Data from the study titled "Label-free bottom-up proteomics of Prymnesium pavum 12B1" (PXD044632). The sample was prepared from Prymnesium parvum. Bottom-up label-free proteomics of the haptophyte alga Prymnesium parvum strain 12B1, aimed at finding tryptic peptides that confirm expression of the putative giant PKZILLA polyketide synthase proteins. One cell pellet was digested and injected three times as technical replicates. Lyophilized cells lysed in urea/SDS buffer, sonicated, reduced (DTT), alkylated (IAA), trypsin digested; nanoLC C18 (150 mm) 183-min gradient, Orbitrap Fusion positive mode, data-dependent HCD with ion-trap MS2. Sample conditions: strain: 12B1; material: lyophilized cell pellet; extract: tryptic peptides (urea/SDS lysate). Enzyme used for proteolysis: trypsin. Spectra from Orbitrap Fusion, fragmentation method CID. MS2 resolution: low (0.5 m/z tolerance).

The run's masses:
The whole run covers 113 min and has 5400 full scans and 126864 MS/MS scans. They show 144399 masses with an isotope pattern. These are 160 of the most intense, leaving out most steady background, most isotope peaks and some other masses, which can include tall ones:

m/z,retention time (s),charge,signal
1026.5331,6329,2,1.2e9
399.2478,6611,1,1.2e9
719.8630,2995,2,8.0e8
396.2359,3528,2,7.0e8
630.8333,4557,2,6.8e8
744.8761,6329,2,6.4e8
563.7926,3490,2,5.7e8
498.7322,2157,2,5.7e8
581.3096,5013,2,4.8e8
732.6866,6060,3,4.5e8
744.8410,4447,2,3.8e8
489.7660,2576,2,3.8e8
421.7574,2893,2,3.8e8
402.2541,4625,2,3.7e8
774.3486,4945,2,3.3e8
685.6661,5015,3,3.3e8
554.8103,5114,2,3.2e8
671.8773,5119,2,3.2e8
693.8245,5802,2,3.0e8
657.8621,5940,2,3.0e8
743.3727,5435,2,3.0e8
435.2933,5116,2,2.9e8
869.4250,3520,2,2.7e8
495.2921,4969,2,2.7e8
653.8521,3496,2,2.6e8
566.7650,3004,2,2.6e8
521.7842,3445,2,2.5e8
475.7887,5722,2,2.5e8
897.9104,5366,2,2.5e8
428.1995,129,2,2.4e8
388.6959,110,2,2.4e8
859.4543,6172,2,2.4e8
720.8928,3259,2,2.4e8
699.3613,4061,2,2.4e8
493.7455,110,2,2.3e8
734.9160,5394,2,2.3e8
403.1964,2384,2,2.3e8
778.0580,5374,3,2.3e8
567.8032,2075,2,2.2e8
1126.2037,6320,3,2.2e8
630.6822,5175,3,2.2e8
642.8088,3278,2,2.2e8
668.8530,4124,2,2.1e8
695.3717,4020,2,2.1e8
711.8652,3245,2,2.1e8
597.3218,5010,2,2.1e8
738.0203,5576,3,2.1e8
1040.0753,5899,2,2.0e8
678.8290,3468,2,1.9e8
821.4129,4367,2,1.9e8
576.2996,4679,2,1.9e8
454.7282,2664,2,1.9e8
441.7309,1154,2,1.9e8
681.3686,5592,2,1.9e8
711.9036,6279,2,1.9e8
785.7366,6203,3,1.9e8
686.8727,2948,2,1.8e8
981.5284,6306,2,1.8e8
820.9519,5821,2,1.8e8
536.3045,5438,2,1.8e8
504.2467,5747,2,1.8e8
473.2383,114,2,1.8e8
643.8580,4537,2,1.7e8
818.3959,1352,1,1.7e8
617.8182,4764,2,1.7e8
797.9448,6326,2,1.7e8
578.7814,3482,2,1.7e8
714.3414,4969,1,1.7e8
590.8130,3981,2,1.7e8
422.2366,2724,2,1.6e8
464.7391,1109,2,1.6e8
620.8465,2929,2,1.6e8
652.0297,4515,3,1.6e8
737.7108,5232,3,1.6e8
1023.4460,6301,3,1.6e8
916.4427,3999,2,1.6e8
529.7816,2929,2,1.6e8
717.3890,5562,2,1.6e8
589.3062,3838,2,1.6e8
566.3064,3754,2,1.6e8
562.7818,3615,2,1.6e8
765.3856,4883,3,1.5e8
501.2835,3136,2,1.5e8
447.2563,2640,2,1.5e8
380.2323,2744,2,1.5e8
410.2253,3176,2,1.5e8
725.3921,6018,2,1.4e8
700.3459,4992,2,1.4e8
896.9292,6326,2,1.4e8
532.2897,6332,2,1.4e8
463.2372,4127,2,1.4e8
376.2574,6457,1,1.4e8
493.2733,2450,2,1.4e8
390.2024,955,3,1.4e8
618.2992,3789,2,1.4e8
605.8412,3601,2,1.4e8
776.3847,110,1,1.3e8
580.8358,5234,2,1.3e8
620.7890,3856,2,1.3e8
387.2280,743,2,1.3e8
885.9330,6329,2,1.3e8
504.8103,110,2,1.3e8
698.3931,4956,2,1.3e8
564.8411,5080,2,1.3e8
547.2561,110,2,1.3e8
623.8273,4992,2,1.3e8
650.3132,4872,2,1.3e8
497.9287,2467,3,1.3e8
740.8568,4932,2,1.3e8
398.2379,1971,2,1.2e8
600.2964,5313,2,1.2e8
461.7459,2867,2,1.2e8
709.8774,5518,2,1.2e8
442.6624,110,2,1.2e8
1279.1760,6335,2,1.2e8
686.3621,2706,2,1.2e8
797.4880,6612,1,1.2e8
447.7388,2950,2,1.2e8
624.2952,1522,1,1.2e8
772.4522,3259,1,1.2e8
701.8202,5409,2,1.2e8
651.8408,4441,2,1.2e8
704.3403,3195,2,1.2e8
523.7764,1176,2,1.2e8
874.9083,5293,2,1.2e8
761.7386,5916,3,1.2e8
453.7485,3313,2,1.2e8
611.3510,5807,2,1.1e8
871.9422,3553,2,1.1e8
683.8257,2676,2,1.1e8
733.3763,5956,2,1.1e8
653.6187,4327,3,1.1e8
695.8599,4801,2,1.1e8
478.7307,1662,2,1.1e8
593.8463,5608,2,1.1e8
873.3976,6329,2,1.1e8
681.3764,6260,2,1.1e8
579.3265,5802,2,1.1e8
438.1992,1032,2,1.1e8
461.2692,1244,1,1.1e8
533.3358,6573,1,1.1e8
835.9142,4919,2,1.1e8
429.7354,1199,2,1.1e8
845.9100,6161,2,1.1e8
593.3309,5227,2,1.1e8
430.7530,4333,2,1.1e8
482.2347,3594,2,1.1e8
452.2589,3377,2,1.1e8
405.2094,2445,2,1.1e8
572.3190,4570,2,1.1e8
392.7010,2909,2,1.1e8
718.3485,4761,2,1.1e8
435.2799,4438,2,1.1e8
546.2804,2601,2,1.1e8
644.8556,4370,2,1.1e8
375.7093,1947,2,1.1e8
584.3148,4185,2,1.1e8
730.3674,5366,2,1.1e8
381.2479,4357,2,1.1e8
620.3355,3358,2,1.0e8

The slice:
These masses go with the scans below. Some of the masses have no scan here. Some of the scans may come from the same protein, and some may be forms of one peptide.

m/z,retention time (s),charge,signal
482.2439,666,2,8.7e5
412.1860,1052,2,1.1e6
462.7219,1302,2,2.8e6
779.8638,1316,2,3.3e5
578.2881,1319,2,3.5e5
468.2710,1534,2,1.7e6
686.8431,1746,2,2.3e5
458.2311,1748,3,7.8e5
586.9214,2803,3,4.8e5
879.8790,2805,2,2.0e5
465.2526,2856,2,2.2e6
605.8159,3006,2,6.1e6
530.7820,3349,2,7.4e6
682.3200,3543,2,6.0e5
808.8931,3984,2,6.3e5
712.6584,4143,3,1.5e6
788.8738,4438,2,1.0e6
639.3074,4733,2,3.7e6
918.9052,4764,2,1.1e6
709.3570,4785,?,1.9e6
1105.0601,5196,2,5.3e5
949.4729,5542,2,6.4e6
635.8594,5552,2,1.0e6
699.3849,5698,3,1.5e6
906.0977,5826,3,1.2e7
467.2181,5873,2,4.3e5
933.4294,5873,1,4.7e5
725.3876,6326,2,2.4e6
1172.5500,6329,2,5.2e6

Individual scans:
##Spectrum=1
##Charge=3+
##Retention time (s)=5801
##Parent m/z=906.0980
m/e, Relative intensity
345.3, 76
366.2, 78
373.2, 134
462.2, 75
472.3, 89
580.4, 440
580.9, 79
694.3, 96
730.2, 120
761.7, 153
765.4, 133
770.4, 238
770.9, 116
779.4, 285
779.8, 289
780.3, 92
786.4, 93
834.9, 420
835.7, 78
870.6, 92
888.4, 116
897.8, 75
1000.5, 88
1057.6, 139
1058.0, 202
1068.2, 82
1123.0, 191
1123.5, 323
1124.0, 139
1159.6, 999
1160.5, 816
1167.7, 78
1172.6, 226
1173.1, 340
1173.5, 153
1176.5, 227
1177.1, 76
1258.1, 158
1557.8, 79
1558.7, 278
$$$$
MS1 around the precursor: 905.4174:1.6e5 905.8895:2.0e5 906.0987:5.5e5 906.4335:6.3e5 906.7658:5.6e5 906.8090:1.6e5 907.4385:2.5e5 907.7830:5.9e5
Interpreted peaks: no assignments
Putative IDs: not identified

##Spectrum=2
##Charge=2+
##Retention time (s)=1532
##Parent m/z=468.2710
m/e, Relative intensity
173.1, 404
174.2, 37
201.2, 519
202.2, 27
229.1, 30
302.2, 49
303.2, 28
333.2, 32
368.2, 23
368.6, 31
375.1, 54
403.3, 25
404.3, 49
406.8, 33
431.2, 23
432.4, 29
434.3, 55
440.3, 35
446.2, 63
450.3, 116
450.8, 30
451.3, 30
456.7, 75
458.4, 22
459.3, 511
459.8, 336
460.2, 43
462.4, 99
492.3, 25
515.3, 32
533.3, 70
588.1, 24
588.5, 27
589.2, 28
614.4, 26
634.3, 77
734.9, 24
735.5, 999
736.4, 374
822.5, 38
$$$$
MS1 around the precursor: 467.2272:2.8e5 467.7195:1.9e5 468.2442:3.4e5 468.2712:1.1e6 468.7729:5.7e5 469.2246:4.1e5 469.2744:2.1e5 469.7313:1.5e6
Interpreted peaks: 173.1 is a2 | 201.2 is b2 | 302.2 is b3 | 333.2 is y3 | 403.3 is b4 | 434.3 is y4 | 459.3 is prec-H2O^2 | 515.3 is y5-H2O | 533.3 is y5 | 634.3 is y6 | 735.5 is y7 | 736.4 is y7 iso1
Putative IDs: {"TVTTVTVSK": "98%"}
Source protein: diphosphomevalonate decarboxylase (AB1Y20_012503, A0AB34IIL6)

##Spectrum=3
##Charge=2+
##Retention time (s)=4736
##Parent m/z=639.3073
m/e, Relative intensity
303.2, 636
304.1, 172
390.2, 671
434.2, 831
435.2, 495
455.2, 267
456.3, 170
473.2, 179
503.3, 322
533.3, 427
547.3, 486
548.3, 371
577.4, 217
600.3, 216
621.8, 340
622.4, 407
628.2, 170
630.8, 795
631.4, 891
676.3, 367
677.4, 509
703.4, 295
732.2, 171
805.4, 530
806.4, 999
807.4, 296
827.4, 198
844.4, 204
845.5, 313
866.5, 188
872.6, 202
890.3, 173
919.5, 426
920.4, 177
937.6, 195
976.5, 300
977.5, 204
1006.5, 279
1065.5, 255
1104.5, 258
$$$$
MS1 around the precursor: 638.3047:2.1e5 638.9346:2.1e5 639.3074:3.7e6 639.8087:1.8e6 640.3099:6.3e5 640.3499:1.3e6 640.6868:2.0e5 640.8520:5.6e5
Interpreted peaks: 303.2 is y2 | 434.2 is y3 | 455.2 is b6-H2O | 473.2 is b6 | 503.3 is y8^2 | 547.3 is y4 | 676.3 is y5 | 703.4 is a8 | 805.4 is y6 | 844.4 is b9
Putative IDs: {"AGGSSLEELMQR": "99%"}
Source protein: RNA helicase (AB1Y20_015818, A0AB34JYU7)

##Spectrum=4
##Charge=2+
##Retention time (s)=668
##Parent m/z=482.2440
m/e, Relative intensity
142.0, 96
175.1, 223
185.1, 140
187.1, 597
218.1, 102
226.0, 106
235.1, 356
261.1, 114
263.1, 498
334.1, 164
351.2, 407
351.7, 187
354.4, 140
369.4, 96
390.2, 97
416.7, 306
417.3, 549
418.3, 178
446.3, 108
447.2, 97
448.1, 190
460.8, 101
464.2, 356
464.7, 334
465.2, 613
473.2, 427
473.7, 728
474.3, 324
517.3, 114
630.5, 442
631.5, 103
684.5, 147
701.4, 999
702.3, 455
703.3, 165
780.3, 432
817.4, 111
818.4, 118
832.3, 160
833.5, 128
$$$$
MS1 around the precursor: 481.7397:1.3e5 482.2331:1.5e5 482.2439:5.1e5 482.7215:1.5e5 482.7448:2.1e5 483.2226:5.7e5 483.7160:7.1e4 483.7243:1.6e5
Interpreted peaks: 175.1 is y1 | 235.1 is a2 | 263.1 is b2 | 334.1 is b3 | 351.2 is y6^2 | 416.7 is y7^2 | 417.3 is y3 | 418.3 is y3 iso1 | 448.1 is b4 | 473.7 is prec-H2O^2 | 630.5 is y5 | 631.5 is y5 iso1 | 701.4 is y6 | 702.3 is y6 iso1 | 832.3 is y7
Putative IDs: {"MMANVNKR": "99%"}
Source protein: Stress-associated endoplasmic reticulum protein (AB1Y20_021959, A0AB34JHZ2)

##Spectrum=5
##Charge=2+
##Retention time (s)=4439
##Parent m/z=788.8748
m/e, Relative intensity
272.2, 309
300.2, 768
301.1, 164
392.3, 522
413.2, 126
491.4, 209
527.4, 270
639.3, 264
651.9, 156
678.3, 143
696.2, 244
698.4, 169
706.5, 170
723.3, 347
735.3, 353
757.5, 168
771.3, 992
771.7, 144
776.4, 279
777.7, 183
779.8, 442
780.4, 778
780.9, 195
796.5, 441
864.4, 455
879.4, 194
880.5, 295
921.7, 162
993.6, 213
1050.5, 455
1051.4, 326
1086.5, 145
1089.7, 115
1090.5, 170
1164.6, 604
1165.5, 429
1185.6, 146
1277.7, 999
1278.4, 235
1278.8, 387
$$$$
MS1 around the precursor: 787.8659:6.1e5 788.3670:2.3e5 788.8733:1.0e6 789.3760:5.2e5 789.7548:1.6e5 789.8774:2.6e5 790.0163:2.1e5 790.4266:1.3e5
Interpreted peaks: 272.2 is a2 | 300.2 is b2 | 392.3 is y4 | 413.2 is b3 | 491.4 is y5 | 527.4 is b4 | 639.3 is y12^2 | 735.3 is y7 | 779.8 is prec-H2O^2 | 864.4 is y8 | 993.6 is y9 | 1050.5 is y10 | 1051.4 is y10 iso1 | 1086.5 is b9 | 1164.6 is y11 | 1165.5 is y11 iso1 | 1185.6 is b10 | 1277.7 is y12
Putative IDs: {"LWLNGEEEDVSASK": "99%"}
Source protein: diphosphomevalonate decarboxylase (AB1Y20_012503, A0AB34IIL6)

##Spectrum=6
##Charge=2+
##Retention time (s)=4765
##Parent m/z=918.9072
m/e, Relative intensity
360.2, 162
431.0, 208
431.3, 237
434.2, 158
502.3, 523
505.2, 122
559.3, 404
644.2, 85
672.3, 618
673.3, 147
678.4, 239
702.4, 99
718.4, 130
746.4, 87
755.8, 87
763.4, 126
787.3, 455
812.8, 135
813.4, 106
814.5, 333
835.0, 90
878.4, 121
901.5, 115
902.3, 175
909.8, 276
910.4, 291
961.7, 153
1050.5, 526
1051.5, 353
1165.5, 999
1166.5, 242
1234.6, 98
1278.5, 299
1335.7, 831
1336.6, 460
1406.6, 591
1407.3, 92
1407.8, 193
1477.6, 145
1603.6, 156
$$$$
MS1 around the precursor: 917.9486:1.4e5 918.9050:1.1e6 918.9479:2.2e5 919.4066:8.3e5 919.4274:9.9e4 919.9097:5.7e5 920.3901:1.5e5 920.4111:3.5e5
Interpreted peaks: 360.2 is b3 | 431.3 is b4 | 434.2 is y4 | 502.3 is b5 | 505.2 is y5 | 559.3 is b6 | 644.2 is a7 | 672.3 is b7 | 673.3 is b7 iso1 | 746.4 is y7-NH3 | 763.4 is y7 | 787.3 is b8 | 812.8 is y16^2 | 878.4 is y8 | 909.8 is prec-H2O^2 | 1050.5 is y10 | 1051.5 is y10 iso1 | 1165.5 is y11 | 1166.5 is y11 iso1 | 1278.5 is y12 | 1335.7 is y13 | 1336.6 is y13 iso1 | 1406.6 is y14 | 1477.6 is y15 | 1603.6 is b16
Putative IDs: {"DPFAAGLDGDDEEATVSK": "99%"}
Source protein: SUI1 domain-containing protein (AB1Y20_005460, A0AB34J6L2)

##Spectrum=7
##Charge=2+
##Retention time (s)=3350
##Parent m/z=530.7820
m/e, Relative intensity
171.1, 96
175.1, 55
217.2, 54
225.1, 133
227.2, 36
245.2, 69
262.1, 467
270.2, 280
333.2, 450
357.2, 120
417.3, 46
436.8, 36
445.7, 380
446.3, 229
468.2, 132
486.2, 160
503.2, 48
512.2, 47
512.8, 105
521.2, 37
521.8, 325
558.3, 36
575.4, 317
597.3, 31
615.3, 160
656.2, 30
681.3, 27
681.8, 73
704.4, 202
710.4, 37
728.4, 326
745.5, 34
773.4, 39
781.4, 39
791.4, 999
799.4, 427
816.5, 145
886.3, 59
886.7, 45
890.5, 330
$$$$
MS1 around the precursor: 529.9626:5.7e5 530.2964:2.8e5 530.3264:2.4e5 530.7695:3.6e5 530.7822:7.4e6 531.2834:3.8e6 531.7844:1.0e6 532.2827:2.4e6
Interpreted peaks: 171.1 is b2 | 175.1 is y1 | 245.2 is y2-NH3 | 262.1 is y2 | 270.2 is b3 | 333.2 is y3 | 357.2 is b4 | 436.8 is y8-H2O^2 | 445.7 is y8^2 | 446.3 is y4 | 468.2 is b5-H2O | 486.2 is b5 | 521.8 is prec-H2O^2 | 558.3 is y5-NH3 | 575.4 is y5 | 597.3 is b6-H2O | 615.3 is b6 | 704.4 is y6 | 710.4 is b7-H2O | 728.4 is b7 | 773.4 is y7-H2O | 781.4 is b8-H2O | 791.4 is y7 | 799.4 is b8 | 886.3 is b9 | 890.5 is y8
Putative IDs: {"GLVSEEIASR": "99%"}
Source protein: Stress-associated endoplasmic reticulum protein (AB1Y20_021959, A0AB34JHZ2)

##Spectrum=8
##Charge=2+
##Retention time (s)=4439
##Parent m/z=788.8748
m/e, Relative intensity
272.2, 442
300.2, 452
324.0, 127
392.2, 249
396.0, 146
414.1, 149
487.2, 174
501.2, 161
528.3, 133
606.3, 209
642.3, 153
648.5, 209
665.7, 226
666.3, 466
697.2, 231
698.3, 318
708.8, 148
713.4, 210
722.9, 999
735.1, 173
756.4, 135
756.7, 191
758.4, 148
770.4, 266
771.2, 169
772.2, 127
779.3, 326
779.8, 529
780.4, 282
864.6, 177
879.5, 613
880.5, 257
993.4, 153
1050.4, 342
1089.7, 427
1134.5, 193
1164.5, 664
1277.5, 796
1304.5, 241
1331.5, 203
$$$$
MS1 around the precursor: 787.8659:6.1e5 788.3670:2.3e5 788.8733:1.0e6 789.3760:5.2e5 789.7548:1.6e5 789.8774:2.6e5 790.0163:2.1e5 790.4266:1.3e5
Same precursor as scan 5 and at about the same time. Recurring here: that scan's b2, y4, y9, y10, y11 and y12.
Interpreted peaks: 272.2 is a2 | 300.2 is b2 | 392.2 is y4 | 606.3 is y6 | 713.4 is b6 | 779.8 is prec-H2O^2 | 993.4 is y9 | 1050.4 is y10 | 1164.5 is y11 | 1277.5 is y12
Putative IDs: {"LWLNGEEEDVSASK": "99%"}
Source protein: diphosphomevalonate decarboxylase (AB1Y20_012503, A0AB34IIL6)

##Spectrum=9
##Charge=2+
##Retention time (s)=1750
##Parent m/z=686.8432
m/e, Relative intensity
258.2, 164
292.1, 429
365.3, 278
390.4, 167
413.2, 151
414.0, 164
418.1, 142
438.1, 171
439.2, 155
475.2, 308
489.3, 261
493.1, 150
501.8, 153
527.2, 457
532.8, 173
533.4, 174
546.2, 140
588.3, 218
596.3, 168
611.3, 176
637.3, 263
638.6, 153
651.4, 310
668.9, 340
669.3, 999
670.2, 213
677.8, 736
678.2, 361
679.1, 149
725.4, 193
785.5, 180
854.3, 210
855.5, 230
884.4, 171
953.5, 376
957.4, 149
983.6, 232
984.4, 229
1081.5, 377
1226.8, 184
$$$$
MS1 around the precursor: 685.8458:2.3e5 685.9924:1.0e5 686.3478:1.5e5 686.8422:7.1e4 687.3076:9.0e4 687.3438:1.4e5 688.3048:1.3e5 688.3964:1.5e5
Interpreted peaks: 258.2 is y2-H2O | 292.1 is b2 | 489.3 is y4 | 588.3 is y5 | 596.3 is y10-H2O^2 | 677.8 is prec-H2O^2 | 725.4 is y6 | 854.3 is y7 | 884.4 is b7 | 953.5 is y8 | 983.6 is b8 | 1081.5 is y9
Putative IDs: {"YQQVEHVVNEK": "99%"}
Source protein: cGMP-dependent protein kinase (AB1Y20_005965, A0AB34J4E9)

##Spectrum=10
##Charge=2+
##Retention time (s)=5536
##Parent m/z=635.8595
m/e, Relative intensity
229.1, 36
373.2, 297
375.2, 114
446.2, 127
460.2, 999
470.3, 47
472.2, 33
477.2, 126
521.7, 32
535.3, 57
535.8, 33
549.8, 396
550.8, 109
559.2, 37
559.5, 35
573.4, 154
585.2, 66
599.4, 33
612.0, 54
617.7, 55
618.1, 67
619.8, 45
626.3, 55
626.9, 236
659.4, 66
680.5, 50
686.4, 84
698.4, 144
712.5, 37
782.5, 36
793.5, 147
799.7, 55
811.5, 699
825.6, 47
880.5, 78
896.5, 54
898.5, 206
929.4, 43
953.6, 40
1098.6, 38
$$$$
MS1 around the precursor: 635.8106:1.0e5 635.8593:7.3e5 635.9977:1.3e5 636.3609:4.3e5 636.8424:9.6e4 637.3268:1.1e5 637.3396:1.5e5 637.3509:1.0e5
Interpreted peaks: 373.2 is y3 | 460.2 is y4 | 472.2 is b5 | 549.8 is y10^2 | 573.4 is y5 | 585.2 is b6 | 626.9 is prec-H2O^2 | 680.5 is b7-H2O | 686.4 is y6 | 698.4 is b7 | 782.5 is y7-NH3 | 793.5 is b8-H2O | 811.5 is b8 | 880.5 is b9-H2O | 898.5 is b9 | 1098.6 is y10
Putative IDs: {"ATPMALILSPTR": "99%"}
Source protein: RNA helicase (AB1Y20_015818, A0AB34JYU7)

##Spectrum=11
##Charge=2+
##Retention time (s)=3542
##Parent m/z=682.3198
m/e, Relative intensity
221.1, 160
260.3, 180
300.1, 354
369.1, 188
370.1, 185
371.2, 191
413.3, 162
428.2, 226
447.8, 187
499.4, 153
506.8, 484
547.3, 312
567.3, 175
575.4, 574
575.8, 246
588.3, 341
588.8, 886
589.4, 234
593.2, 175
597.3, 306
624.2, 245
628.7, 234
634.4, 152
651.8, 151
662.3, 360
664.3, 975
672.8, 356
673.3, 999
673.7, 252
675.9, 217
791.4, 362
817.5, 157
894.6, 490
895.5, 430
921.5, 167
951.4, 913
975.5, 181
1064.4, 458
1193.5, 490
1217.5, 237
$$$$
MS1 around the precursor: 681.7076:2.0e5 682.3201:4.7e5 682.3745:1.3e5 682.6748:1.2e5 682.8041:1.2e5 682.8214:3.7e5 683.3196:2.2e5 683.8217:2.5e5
Interpreted peaks: 260.3 is y2 | 300.1 is b3 | 371.2 is y3-H2O | 413.3 is b4 | 547.3 is y5 | 597.3 is y10^2 | 662.3 is y6 | 673.3 is prec-H2O^2 | 791.4 is y7 | 951.4 is y8 | 975.5 is b9 | 1064.4 is y9 | 1193.5 is y10 | 1217.5 is b11
Putative IDs: {"AVELC[+57.0215]EDGTELK": "99%"}
Source protein: PH domain-containing protein (AB1Y20_001513, A0AB34K7Z4)

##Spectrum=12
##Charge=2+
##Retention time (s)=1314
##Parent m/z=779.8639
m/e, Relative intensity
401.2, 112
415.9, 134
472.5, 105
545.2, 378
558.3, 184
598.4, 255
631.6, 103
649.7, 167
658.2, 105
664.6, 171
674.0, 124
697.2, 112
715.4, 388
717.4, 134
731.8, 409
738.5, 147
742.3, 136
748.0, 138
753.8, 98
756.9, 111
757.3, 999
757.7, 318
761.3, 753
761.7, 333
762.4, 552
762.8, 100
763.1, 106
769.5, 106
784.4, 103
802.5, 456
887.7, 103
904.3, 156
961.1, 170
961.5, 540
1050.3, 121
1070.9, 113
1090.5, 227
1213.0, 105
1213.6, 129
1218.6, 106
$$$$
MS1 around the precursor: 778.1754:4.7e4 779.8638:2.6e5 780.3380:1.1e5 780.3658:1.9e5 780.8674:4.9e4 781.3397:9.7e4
Interpreted peaks: 545.2 is y5 | 598.4 is b5 | 674.0 is y12^2 | 757.3 is y7 | 784.4 is b7-H2O | 802.5 is b7 | 904.3 is y8 | 961.5 is y9 | 1090.5 is y10 | 1213.6 is b11 | 1218.6 is y11
Putative IDs: {"IVQQEGM[+15.9949]PDAQNGR": "99%"}
Source protein: RNA helicase (AB1Y20_015818, A0AB34JYU7)

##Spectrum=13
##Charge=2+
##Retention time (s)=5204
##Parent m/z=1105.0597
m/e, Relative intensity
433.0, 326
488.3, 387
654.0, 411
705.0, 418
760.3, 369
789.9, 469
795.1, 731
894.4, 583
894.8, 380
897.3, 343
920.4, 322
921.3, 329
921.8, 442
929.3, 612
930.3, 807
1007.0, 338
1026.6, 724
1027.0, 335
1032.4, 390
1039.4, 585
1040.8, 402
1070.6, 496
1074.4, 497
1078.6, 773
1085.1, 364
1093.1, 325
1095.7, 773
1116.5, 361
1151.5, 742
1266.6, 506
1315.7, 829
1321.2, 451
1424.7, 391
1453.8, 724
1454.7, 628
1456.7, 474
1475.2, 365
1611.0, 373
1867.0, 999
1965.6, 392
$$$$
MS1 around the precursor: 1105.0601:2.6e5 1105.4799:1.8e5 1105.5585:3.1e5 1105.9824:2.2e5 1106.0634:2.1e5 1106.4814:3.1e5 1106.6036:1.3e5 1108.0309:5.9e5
Interpreted peaks: 894.4 is y8 | 1266.6 is y11 | 1315.7 is b13 | 1424.7 is y13 | 1867.0 is b18
Putative IDs: {"AAVSTEILSAENEPEPEVVPK": "90%"}
Source protein: cGMP-dependent protein kinase (AB1Y20_005965, A0AB34J4E9)

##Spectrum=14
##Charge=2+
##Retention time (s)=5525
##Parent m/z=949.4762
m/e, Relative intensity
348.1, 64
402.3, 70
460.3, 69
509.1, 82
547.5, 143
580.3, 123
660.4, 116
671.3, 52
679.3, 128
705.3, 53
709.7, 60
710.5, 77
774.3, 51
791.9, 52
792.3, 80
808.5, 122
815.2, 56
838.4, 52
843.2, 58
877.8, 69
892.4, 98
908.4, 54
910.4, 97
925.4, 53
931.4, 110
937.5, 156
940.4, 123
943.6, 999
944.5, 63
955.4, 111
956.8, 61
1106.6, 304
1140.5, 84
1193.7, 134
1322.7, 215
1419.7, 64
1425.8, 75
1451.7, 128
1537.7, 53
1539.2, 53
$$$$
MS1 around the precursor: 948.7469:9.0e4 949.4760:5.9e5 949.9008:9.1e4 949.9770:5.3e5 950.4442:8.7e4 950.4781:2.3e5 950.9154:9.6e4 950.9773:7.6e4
Interpreted peaks: 348.1 is b3 | 460.3 is y4 | 547.5 is y5 | 660.4 is y6 | 705.3 is b6 | 774.3 is b7-H2O | 792.3 is b7 | 925.4 is y9-H2O | 937.5 is b8-H2O | 940.4 is prec-H2O^2 | 943.6 is y9 | 944.5 is y9 iso1 | 955.4 is b8 | 1106.6 is y10 | 1193.7 is y11 | 1322.7 is y12 | 1451.7 is y13
Putative IDs: {"LYAVEESYPGELSTIAR": "99%"}
Source protein: diphosphomevalonate decarboxylase (AB1Y20_012503, A0AB34IIL6)

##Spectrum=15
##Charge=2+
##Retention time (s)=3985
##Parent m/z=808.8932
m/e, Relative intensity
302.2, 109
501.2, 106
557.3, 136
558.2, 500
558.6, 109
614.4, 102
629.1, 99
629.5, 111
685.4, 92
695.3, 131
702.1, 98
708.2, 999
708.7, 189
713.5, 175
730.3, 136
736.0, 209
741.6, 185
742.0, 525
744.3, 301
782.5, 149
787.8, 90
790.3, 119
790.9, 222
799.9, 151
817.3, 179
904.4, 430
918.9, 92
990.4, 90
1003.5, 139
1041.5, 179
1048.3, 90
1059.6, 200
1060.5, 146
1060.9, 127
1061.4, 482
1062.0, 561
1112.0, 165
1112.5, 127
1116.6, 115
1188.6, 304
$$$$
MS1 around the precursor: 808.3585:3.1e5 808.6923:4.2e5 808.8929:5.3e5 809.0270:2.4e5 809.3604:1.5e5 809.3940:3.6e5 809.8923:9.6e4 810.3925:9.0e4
Interpreted peaks: 501.2 is y4 | 557.3 is b6 | 558.2 is y5 | 614.4 is b7 | 685.4 is a8 | 695.3 is b8-H2O | 708.2 is y15^2 | 713.5 is b8 | 730.3 is y7 | 782.5 is b9-H2O | 799.9 is prec-H2O^2 | 817.3 is y8 | 904.4 is y9 | 1003.5 is y10 | 1041.5 is b12-H2O | 1059.6 is b12 | 1060.5 is y11 | 1116.6 is b13 | 1188.6 is y13
Putative IDs: {"DSLLGAGVSSTAGPNDR": "99%"}
Source protein: V-SNARE coiled-coil homology domain-containing protein (AB1Y20_023146, A0AB34JD91)

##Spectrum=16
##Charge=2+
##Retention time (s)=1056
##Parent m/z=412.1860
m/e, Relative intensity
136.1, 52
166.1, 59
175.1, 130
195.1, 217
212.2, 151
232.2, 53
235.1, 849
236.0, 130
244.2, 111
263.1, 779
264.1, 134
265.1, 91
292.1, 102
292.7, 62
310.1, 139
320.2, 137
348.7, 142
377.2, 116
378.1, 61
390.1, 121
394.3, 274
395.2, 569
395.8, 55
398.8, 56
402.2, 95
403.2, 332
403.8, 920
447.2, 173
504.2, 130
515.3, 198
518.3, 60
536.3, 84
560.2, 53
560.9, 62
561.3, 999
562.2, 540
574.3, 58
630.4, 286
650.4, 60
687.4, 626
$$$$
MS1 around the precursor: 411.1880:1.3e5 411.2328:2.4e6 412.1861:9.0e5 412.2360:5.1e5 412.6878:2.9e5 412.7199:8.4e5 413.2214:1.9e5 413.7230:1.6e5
Interpreted peaks: 175.1 is y1 | 232.2 is y2 | 235.1 is a2 | 263.1 is b2 | 292.1 is a3 | 320.2 is b3 | 377.2 is b4 | 390.1 is y4 | 403.2 is prec-H2O^2 | 447.2 is y5 | 504.2 is y6 | 561.3 is y7 | 574.3 is b7-H2O
Putative IDs: {"DFGGGGTGR": "99%"}
Source protein: RNA helicase (AB1Y20_015818, A0AB34JYU7)

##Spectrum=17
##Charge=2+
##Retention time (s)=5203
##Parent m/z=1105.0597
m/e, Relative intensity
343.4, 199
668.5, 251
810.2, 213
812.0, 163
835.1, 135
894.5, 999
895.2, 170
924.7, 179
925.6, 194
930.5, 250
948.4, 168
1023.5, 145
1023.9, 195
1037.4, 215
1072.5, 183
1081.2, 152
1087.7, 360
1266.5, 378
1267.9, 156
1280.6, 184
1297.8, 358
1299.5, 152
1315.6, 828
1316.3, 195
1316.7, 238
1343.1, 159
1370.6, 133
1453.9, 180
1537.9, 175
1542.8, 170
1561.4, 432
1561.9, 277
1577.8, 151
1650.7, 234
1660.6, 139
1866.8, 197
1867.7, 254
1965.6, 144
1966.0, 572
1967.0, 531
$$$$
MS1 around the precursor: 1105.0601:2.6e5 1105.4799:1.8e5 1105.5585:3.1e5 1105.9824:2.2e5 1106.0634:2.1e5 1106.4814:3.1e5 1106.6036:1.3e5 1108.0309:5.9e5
The same precursor as scan 13 and at about the same time. The peaks in common include scan 13's b13, b18, y8 and y11.
Interpreted peaks: 343.4 is y3 | 668.5 is y6 | 894.5 is y8 | 925.6 is b10-H2O | 1023.5 is y9 | 1072.5 is b11 | 1266.5 is y11 | 1297.8 is b13-H2O | 1315.6 is b13 | 1537.9 is y14 | 1650.7 is y15 | 1866.8 is b18 | 1867.7 is b18 iso1 | 1966.0 is b19 | 1967.0 is b19 iso1
Putative IDs: {"AAVSTEILSAENEPEPEVVPK": "90%"}
Source protein: cGMP-dependent protein kinase (AB1Y20_005965, A0AB34J4E9)

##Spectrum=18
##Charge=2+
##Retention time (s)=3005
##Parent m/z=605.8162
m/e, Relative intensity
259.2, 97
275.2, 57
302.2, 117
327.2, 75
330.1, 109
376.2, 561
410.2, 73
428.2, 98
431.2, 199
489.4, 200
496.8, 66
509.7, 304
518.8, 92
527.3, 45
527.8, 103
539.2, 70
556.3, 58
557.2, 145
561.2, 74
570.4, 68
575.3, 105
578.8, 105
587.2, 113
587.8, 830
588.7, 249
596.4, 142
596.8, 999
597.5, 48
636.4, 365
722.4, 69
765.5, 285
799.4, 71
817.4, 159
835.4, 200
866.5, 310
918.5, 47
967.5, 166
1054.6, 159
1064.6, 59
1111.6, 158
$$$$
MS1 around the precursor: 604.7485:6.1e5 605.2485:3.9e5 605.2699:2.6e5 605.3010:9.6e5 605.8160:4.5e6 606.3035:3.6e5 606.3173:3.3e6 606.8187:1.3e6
Interpreted peaks: 275.2 is y2 | 327.2 is b4-H2O | 376.2 is y3 | 428.2 is b5-H2O | 489.4 is y4 | 518.8 is y9-H2O^2 | 527.8 is y9^2 | 556.3 is y10^2 | 557.2 is b6-H2O | 575.3 is b6 | 596.8 is prec-H2O^2 | 636.4 is y5 | 722.4 is b7 | 765.5 is y6 | 817.4 is b8-H2O | 835.4 is b8 | 866.5 is y7 | 918.5 is b9-H2O | 967.5 is y8 | 1054.6 is y9 | 1064.6 is b10 | 1111.6 is y10
Putative IDs: {"VGSTTEFITQK": "99%"}
Source protein: RNA helicase (AB1Y20_015818, A0AB34JYU7)

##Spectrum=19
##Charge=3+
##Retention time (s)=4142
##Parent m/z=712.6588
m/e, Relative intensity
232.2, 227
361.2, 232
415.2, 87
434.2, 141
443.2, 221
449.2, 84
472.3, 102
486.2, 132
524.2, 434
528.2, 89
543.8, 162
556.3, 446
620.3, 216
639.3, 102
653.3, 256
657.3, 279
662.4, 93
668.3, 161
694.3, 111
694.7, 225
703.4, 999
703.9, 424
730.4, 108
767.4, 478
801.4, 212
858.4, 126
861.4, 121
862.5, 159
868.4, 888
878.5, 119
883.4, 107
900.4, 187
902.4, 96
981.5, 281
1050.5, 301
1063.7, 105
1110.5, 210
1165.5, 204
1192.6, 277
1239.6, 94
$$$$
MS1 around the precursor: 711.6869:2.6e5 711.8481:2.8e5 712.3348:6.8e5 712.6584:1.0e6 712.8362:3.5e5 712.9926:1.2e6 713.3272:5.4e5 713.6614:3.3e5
Compared with scan 6, the neutral mass is about 299.15 Da heavier. The peaks in common include scan 6's y4, y8, y10 and y11. Moved by the same mass: scan 6's b4 to 730.4 (b7 here), b5 to 801.4 (b8 here), b6 to 858.4 (b9 here).
Interpreted peaks: 415.2 is b4 | 434.2 is y4 | 486.2 is b10^2 | 543.8 is b11^2 | 668.3 is y13^2 | 703.4 is y14^2 | 730.4 is b7 | 801.4 is b8 | 858.4 is b9 | 861.4 is y17^2 or y8-NH3 | 878.5 is y8 | 902.4 is b18^2 | 1050.5 is y10 | 1165.5 is y11
Putative IDs: {"GNKDPFAAGLDGDDEEATVSK": "90%"}
Source protein: SUI1 domain-containing protein (AB1Y20_005460, A0AB34J6L2)

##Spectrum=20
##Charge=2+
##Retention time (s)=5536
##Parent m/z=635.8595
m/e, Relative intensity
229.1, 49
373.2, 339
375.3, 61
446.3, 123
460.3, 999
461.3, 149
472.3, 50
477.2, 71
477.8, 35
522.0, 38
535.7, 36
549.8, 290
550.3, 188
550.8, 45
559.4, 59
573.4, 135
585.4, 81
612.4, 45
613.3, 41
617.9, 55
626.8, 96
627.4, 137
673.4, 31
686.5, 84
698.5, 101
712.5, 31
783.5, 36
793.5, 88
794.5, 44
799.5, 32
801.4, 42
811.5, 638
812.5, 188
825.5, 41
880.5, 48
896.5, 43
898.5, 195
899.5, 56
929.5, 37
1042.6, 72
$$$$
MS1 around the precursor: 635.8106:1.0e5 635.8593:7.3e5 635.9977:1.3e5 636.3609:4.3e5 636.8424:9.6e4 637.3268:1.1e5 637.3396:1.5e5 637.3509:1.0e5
The same precursor as scan 10 and at about the same time. Recurring here: that scan's b7, b8, b9, y3, y4, y5, y6 and y10^2.
Interpreted peaks: 373.2 is y3 | 460.3 is y4 | 461.3 is y4 iso1 | 472.3 is b5 | 549.8 is y10^2 | 573.4 is y5 | 585.4 is b6 | 626.8 is prec-H2O^2 | 686.5 is y6 | 698.5 is b7 | 783.5 is a8 | 793.5 is b8-H2O | 794.5 is b8-H2O iso1 | 799.5 is y7 | 811.5 is b8 | 812.5 is b8 iso1 | 880.5 is b9-H2O | 898.5 is b9 | 899.5 is b9 iso1
Putative IDs: {"ATPMALILSPTR": "99%"}
Source protein: RNA helicase (AB1Y20_015818, A0AB34JYU7)

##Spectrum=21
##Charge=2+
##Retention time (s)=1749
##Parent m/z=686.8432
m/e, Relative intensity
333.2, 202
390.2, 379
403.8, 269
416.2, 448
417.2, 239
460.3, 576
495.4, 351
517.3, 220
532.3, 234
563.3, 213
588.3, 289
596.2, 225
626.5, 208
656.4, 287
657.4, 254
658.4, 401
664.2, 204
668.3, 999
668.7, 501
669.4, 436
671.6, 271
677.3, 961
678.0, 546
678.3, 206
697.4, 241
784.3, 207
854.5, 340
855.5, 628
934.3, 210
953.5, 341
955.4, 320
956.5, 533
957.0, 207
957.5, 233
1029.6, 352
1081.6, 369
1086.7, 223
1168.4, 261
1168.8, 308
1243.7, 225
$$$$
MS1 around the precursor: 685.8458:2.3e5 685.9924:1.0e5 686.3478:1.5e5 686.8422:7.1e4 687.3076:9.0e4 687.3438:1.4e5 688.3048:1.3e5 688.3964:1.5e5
Same precursor as scan 9 and at about the same time. The peaks in common include scan 9's y5, y7, y8 and y9.
Interpreted peaks: 390.2 is y3 | 532.3 is y9-H2O^2 | 588.3 is y5 | 678.0 is prec-H2O^2 | 854.5 is y7 | 953.5 is y8 | 1081.6 is y9
Putative IDs: {"YQQVEHVVNEK": "98%"}
Source protein: cGMP-dependent protein kinase (AB1Y20_005965, A0AB34J4E9)

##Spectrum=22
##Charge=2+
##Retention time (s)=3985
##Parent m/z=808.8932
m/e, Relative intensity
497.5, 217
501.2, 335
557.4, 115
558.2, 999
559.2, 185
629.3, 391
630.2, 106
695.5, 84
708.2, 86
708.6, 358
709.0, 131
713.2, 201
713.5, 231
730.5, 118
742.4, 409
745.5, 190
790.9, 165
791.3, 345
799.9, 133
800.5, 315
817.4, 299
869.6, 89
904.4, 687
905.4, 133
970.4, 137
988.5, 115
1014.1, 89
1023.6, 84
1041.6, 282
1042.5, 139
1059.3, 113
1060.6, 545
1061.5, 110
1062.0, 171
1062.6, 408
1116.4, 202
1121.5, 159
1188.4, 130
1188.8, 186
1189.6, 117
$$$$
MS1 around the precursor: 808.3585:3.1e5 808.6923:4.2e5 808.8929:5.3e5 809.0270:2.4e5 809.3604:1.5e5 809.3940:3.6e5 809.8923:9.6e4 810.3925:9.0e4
Same precursor as scan 15 and at about the same time. Shared peaks include scan 15's y4, y5, y7, y8, y9, y11, y13 and y15^2.
Interpreted peaks: 501.2 is y4 | 557.4 is b6 | 558.2 is y5 | 559.2 is y5 iso1 | 629.3 is y6 | 630.2 is y6 iso1 | 695.5 is b8-H2O | 708.2 is y15^2 | 713.5 is b8 | 730.5 is y7 | 799.9 is prec-H2O^2 | 817.4 is y8 | 869.6 is b10-H2O | 904.4 is y9 | 905.4 is y9 iso1 | 970.4 is b11-H2O | 988.5 is b11 | 1041.6 is b12-H2O | 1042.5 is b12-H2O iso1 | 1060.6 is y11 | 1061.5 is y11 iso1 | 1116.4 is b13 | 1188.8 is y13 | 1189.6 is y13 iso1
Putative IDs: {"DSLLGAGVSSTAGPNDR": "99%"}
Source protein: V-SNARE coiled-coil homology domain-containing protein (AB1Y20_023146, A0AB34JD91)

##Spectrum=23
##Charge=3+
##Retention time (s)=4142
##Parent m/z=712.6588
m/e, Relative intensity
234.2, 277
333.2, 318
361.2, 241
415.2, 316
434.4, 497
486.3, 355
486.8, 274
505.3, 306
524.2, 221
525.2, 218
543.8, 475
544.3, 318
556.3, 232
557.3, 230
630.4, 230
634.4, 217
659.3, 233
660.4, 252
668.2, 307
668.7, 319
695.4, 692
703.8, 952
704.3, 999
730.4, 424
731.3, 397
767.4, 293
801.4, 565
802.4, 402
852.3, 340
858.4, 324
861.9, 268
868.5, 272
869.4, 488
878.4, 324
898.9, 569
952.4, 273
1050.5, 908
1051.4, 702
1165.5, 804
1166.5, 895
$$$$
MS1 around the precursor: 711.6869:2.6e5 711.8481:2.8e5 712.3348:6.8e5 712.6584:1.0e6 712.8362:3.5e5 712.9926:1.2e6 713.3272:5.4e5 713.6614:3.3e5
The same precursor as scan 19 and at about the same time. Recurring here: that scan's b9, b10^2, b11^2, y4, y8, y10, y11 and y13^2.
Interpreted peaks: 234.2 is y2 | 333.2 is y3 | 415.2 is b4 | 434.4 is y4 | 486.3 is b10^2 | 505.3 is y5 | 543.8 is b11^2 | 634.4 is y6 | 659.3 is b6 or y13-H2O^2 | 668.7 is y13^2 | 704.3 is y14^2 | 730.4 is b7 | 801.4 is b8 | 852.3 is b17^2 | 858.4 is b9 | 878.4 is y8 | 1050.5 is y10 | 1051.4 is y10 iso1 | 1165.5 is y11
Putative IDs: {"GNKDPFAAGLDGDDEEATVSK": "99%"}
Source protein: SUI1 domain-containing protein (AB1Y20_005460, A0AB34J6L2)

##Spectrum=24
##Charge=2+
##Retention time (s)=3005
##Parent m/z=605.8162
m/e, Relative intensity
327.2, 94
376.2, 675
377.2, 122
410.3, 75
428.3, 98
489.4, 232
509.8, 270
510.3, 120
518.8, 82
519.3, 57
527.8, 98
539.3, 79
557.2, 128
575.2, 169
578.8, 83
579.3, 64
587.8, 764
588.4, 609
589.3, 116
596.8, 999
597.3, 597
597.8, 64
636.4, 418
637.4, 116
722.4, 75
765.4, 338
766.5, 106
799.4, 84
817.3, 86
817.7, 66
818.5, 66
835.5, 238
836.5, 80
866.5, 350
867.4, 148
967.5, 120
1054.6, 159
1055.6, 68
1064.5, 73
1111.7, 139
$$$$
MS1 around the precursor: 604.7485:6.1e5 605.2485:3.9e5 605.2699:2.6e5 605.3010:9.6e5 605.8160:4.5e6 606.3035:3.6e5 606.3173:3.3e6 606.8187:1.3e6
The same precursor as scan 18 and at about the same time. Recurring here: that scan's y4, y5, y6, y7, y8, y9, y9^2 and y10.
Interpreted peaks: 327.2 is b4-H2O | 376.2 is y3 | 377.2 is y3 iso1 | 428.3 is b5-H2O | 489.4 is y4 | 518.8 is y9-H2O^2 | 527.8 is y9^2 | 557.2 is b6-H2O | 575.2 is b6 | 596.8 is prec-H2O^2 | 636.4 is y5 | 637.4 is y5 iso1 | 722.4 is b7 | 765.4 is y6 | 766.5 is y6 iso1 | 835.5 is b8 | 836.5 is b8 iso1 | 866.5 is y7 | 867.4 is y7 iso1 | 967.5 is y8 | 1054.6 is y9 | 1055.6 is y9 iso1 | 1064.5 is b10 | 1111.7 is y10
Putative IDs: {"VGSTTEFITQK": "99%"}
Source protein: RNA helicase (AB1Y20_015818, A0AB34JYU7)

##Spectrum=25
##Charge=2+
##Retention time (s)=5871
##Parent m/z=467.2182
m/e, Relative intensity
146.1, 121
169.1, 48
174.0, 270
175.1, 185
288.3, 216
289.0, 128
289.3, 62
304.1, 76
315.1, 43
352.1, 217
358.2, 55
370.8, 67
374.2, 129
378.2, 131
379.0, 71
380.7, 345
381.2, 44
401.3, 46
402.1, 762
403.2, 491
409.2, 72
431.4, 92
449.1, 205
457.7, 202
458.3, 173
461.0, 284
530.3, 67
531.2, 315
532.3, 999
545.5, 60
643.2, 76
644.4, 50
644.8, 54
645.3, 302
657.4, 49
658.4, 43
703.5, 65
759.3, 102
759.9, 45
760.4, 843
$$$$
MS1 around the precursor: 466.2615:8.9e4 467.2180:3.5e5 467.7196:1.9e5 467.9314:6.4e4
Interpreted peaks: 146.1 is a1 | 174.0 is b1 | 175.1 is y1 | 288.3 is y2 | 289.0 is b2 | 374.2 is a3 | 380.7 is y6^2 | 402.1 is b3 | 458.3 is prec-H2O^2 | 531.2 is b4 | 532.3 is y4 | 645.3 is y5 | 759.3 is b6 | 760.4 is y6
Putative IDs: {"[+42.0106]-MDLEDLR": "99%"}
Source protein: SUI1 domain-containing protein (AB1Y20_005460, A0AB34J6L2)

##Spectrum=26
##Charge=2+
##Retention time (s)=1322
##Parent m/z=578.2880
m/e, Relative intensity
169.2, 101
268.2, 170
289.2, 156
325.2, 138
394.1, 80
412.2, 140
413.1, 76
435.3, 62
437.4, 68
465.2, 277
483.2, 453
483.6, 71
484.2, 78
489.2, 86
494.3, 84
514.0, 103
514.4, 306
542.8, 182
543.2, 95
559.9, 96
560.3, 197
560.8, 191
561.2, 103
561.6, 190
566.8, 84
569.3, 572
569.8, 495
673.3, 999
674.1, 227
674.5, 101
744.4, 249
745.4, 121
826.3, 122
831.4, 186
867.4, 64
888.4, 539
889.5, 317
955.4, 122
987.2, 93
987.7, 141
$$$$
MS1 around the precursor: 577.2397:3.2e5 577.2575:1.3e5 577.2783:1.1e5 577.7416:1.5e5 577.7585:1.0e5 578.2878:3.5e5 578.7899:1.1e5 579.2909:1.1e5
Interpreted peaks: 169.2 is b2 | 268.2 is b3 | 289.2 is y3 | 325.2 is b4 | 412.2 is b5 | 465.2 is b6-H2O | 483.2 is b6 | 489.2 is y5 | 494.3 is y11^2 | 542.8 is y12^2 | 569.3 is prec-H2O^2 | 673.3 is y7 | 744.4 is y8 | 745.4 is y8 iso1 | 831.4 is y9 | 867.4 is b10 | 888.4 is y10 | 889.5 is y10 iso1
Putative IDs: {"APVGSAPSAEGGR": "99%"}
Source protein: Lysoplasmalogenase (AB1Y20_007630, A0AB34IWN9)

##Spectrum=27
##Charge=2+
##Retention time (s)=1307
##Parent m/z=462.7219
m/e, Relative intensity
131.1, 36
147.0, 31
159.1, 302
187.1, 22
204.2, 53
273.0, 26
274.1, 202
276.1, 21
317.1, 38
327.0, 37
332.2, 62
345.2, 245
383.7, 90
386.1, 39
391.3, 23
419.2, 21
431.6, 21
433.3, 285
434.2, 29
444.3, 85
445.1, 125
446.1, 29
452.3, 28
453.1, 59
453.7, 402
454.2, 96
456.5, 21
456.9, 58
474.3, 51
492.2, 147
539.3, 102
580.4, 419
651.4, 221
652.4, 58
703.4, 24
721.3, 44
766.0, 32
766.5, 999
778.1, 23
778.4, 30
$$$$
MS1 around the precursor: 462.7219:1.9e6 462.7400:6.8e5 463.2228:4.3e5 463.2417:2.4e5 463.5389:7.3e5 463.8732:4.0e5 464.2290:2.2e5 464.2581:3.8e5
Interpreted peaks: 131.1 is a2 | 147.0 is y1 | 159.1 is b2 | 187.1 is y2-NH3 | 204.2 is y2 | 274.1 is b3 | 332.2 is y3 | 345.2 is b4 | 383.7 is y7^2 | 419.2 is y8^2 | 433.3 is y4 | 434.2 is y4 iso1 | 453.7 is prec-H2O^2 | 474.3 is b5-H2O | 492.2 is b5 | 580.4 is y5 | 651.4 is y6 | 652.4 is y6 iso1 | 703.4 is b7-H2O | 721.3 is b7 | 766.5 is y7 | 778.4 is b8
Putative IDs: {"SADAFTQGK": "99%"}
Source protein: RNA helicase (AB1Y20_015818, A0AB34JYU7)

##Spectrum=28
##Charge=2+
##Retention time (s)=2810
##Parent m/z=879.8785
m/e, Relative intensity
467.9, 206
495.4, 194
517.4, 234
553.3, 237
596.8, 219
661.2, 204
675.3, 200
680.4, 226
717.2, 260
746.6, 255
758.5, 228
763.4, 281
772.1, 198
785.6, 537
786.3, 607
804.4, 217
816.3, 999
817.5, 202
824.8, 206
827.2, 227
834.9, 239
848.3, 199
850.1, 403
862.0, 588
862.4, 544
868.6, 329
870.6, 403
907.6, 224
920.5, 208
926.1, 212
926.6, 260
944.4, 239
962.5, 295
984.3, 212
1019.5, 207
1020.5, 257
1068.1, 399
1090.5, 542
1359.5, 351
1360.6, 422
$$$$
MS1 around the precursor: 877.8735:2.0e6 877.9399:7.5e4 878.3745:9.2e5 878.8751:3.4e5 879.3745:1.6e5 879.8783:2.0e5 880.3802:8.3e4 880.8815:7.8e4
Interpreted peaks: 517.4 is y5 | 680.4 is y15^2 | 758.5 is y8-H2O | 786.3 is y18^2 | 870.6 is prec-H2O^2 | 944.4 is y10-H2O | 962.5 is y10 | 1019.5 is y11 | 1090.5 is y12 | 1359.5 is y15
Putative IDs: {"MGPGGPGDAGEGSGDGAEIK": "90%"}
Source protein: HTH myb-type domain-containing protein (AB1Y20_016908, A0AB34IDE8)

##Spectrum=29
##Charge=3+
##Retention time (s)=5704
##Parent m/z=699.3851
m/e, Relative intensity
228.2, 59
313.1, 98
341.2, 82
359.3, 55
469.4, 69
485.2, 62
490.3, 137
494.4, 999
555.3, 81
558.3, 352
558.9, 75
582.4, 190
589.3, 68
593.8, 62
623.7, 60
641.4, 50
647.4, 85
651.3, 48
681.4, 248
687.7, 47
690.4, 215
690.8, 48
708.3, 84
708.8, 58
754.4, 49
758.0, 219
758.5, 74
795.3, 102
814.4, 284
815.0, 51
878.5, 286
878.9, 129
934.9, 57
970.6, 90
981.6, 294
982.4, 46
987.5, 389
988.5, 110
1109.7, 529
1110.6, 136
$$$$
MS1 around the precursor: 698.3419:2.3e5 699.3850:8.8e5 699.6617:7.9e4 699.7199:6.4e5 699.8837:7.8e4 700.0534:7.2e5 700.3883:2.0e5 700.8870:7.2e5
Interpreted peaks: 228.2 is b3 | 341.2 is b4 or y3-H2O | 359.3 is y3 | 469.4 is b5 | 490.3 is y4 | 494.4 is y9^2 | 555.3 is b11^2 | 558.3 is y10^2 | 582.4 is b6 | 589.3 is y5 | 593.8 is y11^2 | 623.7 is y17^3 | 647.4 is y18^3 | 651.3 is y12^2 | 681.4 is b7 | 690.4 is y6 | 708.3 is y13^2 | 754.4 is b15^2 | 758.0 is y14^2 | 814.4 is y15^2 | 878.5 is y16^2 | 934.9 is y17^2 | 970.6 is y18^2 | 981.6 is b10 | 982.4 is b10 iso1 | 987.5 is y9 | 988.5 is y9 iso1 | 1109.7 is b11 | 1110.6 is b11 iso1
Putative IDs: {"GVALQLVNDAKPEATVMALR": "99%"}
Source protein: DM10 domain-containing protein (AB1Y20_016614, A0AB34IBW3)

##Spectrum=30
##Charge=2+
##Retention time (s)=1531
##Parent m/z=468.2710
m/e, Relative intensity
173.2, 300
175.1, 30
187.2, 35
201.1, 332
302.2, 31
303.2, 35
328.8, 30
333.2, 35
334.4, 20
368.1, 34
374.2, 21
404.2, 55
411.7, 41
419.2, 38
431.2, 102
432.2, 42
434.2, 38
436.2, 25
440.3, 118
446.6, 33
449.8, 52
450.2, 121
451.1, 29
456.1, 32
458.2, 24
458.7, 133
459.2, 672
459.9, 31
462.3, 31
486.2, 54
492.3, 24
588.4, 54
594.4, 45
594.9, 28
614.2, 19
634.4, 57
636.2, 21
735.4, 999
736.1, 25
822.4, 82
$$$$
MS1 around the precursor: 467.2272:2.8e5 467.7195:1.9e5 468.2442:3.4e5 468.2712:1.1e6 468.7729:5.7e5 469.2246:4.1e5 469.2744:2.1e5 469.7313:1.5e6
The same precursor as scan 2 and at about the same time. Recurring here: that scan's b2, b3, y3, y4, y6 and y7.
Interpreted peaks: 173.2 is a2 | 201.1 is b2 | 302.2 is b3 | 333.2 is y3 | 434.2 is y4 | 459.2 is prec-H2O^2 | 634.4 is y6 | 735.4 is y7
Putative IDs: {"TVTTVTVSK": "85%", "anything else": "15%"}
Source protein: diphosphomevalonate decarboxylase (AB1Y20_012503, A0AB34IIL6)

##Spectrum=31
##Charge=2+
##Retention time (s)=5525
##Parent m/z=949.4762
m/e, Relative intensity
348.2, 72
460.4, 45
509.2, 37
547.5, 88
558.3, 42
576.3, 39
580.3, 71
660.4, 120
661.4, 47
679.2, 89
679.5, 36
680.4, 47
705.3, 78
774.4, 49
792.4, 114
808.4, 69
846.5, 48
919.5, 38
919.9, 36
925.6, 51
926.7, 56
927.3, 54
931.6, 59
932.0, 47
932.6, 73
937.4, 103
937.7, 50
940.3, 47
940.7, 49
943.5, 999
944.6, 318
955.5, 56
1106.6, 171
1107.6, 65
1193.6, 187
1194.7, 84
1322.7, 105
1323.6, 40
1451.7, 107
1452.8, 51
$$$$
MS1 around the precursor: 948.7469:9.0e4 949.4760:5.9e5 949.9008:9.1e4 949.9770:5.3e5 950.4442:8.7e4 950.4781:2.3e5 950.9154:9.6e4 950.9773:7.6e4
The same precursor as scan 14 and at about the same time. Recurring here: scan 14's y4, y5, y6, y9, y10, y11, y12 and y13.
Interpreted peaks: 348.2 is b3 | 460.4 is y4 | 547.5 is y5 | 558.3 is b5-H2O | 576.3 is b5 | 660.4 is y6 | 661.4 is y6 iso1 | 705.3 is b6 | 774.4 is b7-H2O | 792.4 is b7 | 846.5 is y8 | 925.6 is y9-H2O | 937.4 is b8-H2O | 940.7 is prec-H2O^2 | 943.5 is y9 | 944.6 is y9 iso1 | 955.5 is b8 | 1106.6 is y10 | 1107.6 is y10 iso1 | 1193.6 is y11 | 1194.7 is y11 iso1 | 1322.7 is y12 | 1451.7 is y13 | 1452.8 is y13 iso1
Putative IDs: {"LYAVEESYPGELSTIAR": "99%"}
Source protein: diphosphomevalonate decarboxylase (AB1Y20_012503, A0AB34IIL6)

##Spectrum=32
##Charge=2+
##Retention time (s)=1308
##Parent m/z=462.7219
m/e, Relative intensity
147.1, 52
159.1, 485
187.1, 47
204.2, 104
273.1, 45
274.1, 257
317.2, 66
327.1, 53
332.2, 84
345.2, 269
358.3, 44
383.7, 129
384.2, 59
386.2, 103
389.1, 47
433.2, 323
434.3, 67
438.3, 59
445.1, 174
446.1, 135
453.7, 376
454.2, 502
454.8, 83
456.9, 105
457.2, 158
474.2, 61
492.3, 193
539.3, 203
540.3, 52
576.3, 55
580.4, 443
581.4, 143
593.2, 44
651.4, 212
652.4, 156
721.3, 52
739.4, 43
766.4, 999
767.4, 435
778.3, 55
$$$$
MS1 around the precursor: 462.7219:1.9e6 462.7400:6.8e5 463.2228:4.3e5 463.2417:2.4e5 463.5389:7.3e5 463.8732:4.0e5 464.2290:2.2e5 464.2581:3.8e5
Same precursor as scan 27 and at about the same time. Recurring here: that scan's y1, y2, y3, y4, y5, y6, y7 and y7^2.
Interpreted peaks: 147.1 is y1 | 159.1 is b2 | 187.1 is y2-NH3 | 204.2 is y2 | 274.1 is b3 | 327.1 is b4-H2O | 332.2 is y3 | 345.2 is b4 | 383.7 is y7^2 | 433.2 is y4 | 434.3 is y4 iso1 | 454.2 is prec-H2O^2 | 474.2 is b5-H2O | 492.3 is b5 | 576.3 is b6-NH3 | 580.4 is y5 | 581.4 is y5 iso1 | 593.2 is b6 | 651.4 is y6 | 721.3 is b7 | 766.4 is y7 | 767.4 is y7 iso1 | 778.3 is b8
Putative IDs: {"SADAFTQGK": "99%"}
Source protein: RNA helicase (AB1Y20_015818, A0AB34JYU7)

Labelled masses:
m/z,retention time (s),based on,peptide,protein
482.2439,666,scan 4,MMANVNKR,Stress-associated endoplasmic reticulum protein (A0AB34JHZ2)
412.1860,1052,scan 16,DFGGGGTGR,RNA helicase (A0AB34JYU7)
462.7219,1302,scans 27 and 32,SADAFTQGK,RNA helicase (A0AB34JYU7)
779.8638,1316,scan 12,IVQQEGM[+15.9949]PDAQNGR,RNA helicase (A0AB34JYU7)
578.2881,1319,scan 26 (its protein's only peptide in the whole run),APVGSAPSAEGGR,Lysoplasmalogenase (A0AB34IWN9) (rests on one peptide)
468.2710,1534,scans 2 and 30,TVTTVTVSK,diphosphomevalonate decarboxylase (A0AB34IIL6)
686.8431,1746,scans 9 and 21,YQQVEHVVNEK,cGMP-dependent protein kinase (A0AB34J4E9)
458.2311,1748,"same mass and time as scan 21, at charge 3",YQQVEHVVNEK,cGMP-dependent protein kinase (A0AB34J4E9)
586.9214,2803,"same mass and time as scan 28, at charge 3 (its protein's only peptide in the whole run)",MGPGGPGDAGEGSGDGAEIK,HTH myb-type domain-containing protein (A0AB34IDE8) (rests on one peptide)
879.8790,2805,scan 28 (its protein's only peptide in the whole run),MGPGGPGDAGEGSGDGAEIK,HTH myb-type domain-containing protein (A0AB34IDE8) (rests on one peptide)
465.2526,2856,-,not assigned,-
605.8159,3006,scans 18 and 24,VGSTTEFITQK,RNA helicase (A0AB34JYU7)
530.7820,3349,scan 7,GLVSEEIASR,Stress-associated endoplasmic reticulum protein (A0AB34JHZ2)
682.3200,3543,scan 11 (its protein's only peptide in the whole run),AVELC[+57.0215]EDGTELK,PH domain-containing protein (A0AB34K7Z4) (rests on one peptide)
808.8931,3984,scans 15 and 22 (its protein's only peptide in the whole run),DSLLGAGVSSTAGPNDR,V-SNARE coiled-coil homology domain-containing protein (A0AB34JD91) (rests on one peptide)
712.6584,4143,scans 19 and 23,GNKDPFAAGLDGDDEEATVSK,SUI1 domain-containing protein (A0AB34J6L2)
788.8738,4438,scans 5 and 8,LWLNGEEEDVSASK,diphosphomevalonate decarboxylase (A0AB34IIL6)
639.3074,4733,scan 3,AGGSSLEELMQR,RNA helicase (A0AB34JYU7)
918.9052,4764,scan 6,DPFAAGLDGDDEEATVSK,SUI1 domain-containing protein (A0AB34J6L2)
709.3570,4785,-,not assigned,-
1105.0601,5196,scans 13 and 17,AAVSTEILSAENEPEPEVVPK,cGMP-dependent protein kinase (A0AB34J4E9)
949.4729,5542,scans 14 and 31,LYAVEESYPGELSTIAR,diphosphomevalonate decarboxylase (A0AB34IIL6)
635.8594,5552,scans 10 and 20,ATPMALILSPTR,RNA helicase (A0AB34JYU7)
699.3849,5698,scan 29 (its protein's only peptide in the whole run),GVALQLVNDAKPEATVMALR,DM10 domain-containing protein (A0AB34IBW3) (rests on one peptide)
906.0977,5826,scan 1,not assigned,-
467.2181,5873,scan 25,[+42.0106]-MDLEDLR,SUI1 domain-containing protein (A0AB34J6L2)
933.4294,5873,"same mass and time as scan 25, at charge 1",[+42.0106]-MDLEDLR,SUI1 domain-containing protein (A0AB34J6L2)
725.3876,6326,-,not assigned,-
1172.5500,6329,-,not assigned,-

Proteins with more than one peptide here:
- Scans 2, 5, 8, 14, 30 and 31: 3 peptides of diphosphomevalonate decarboxylase (AB1Y20_012503, A0AB34IIL6). These scans cover residues 142-150, 157-170 and 222-238 of its 489 residues.
- Scans 3, 10, 12, 16, 18, 20, 24, 27 and 32: 6 peptides of RNA helicase (AB1Y20_015818, A0AB34JYU7). These scans cover residues 130-141, 198-206, 218-226, 344-355, 443-456 and 488-498 of its 717 residues.
- Scans 4 and 7: 2 peptides of Stress-associated endoplasmic reticulum protein (AB1Y20_021959, A0AB34JHZ2). These scans cover residues 18-35 of its 71 residues.
- Scans 6, 19, 23 and 25: 3 peptides of SUI1 domain-containing protein (AB1Y20_005460, A0AB34J6L2). These scans cover residues 1-7 and 9-29 of its 115 residues.
- Scans 9, 13, 17 and 21: 2 peptides of cGMP-dependent protein kinase (AB1Y20_005965, A0AB34J4E9). These scans cover residues 56-76 and 505-515 of its 780 residues.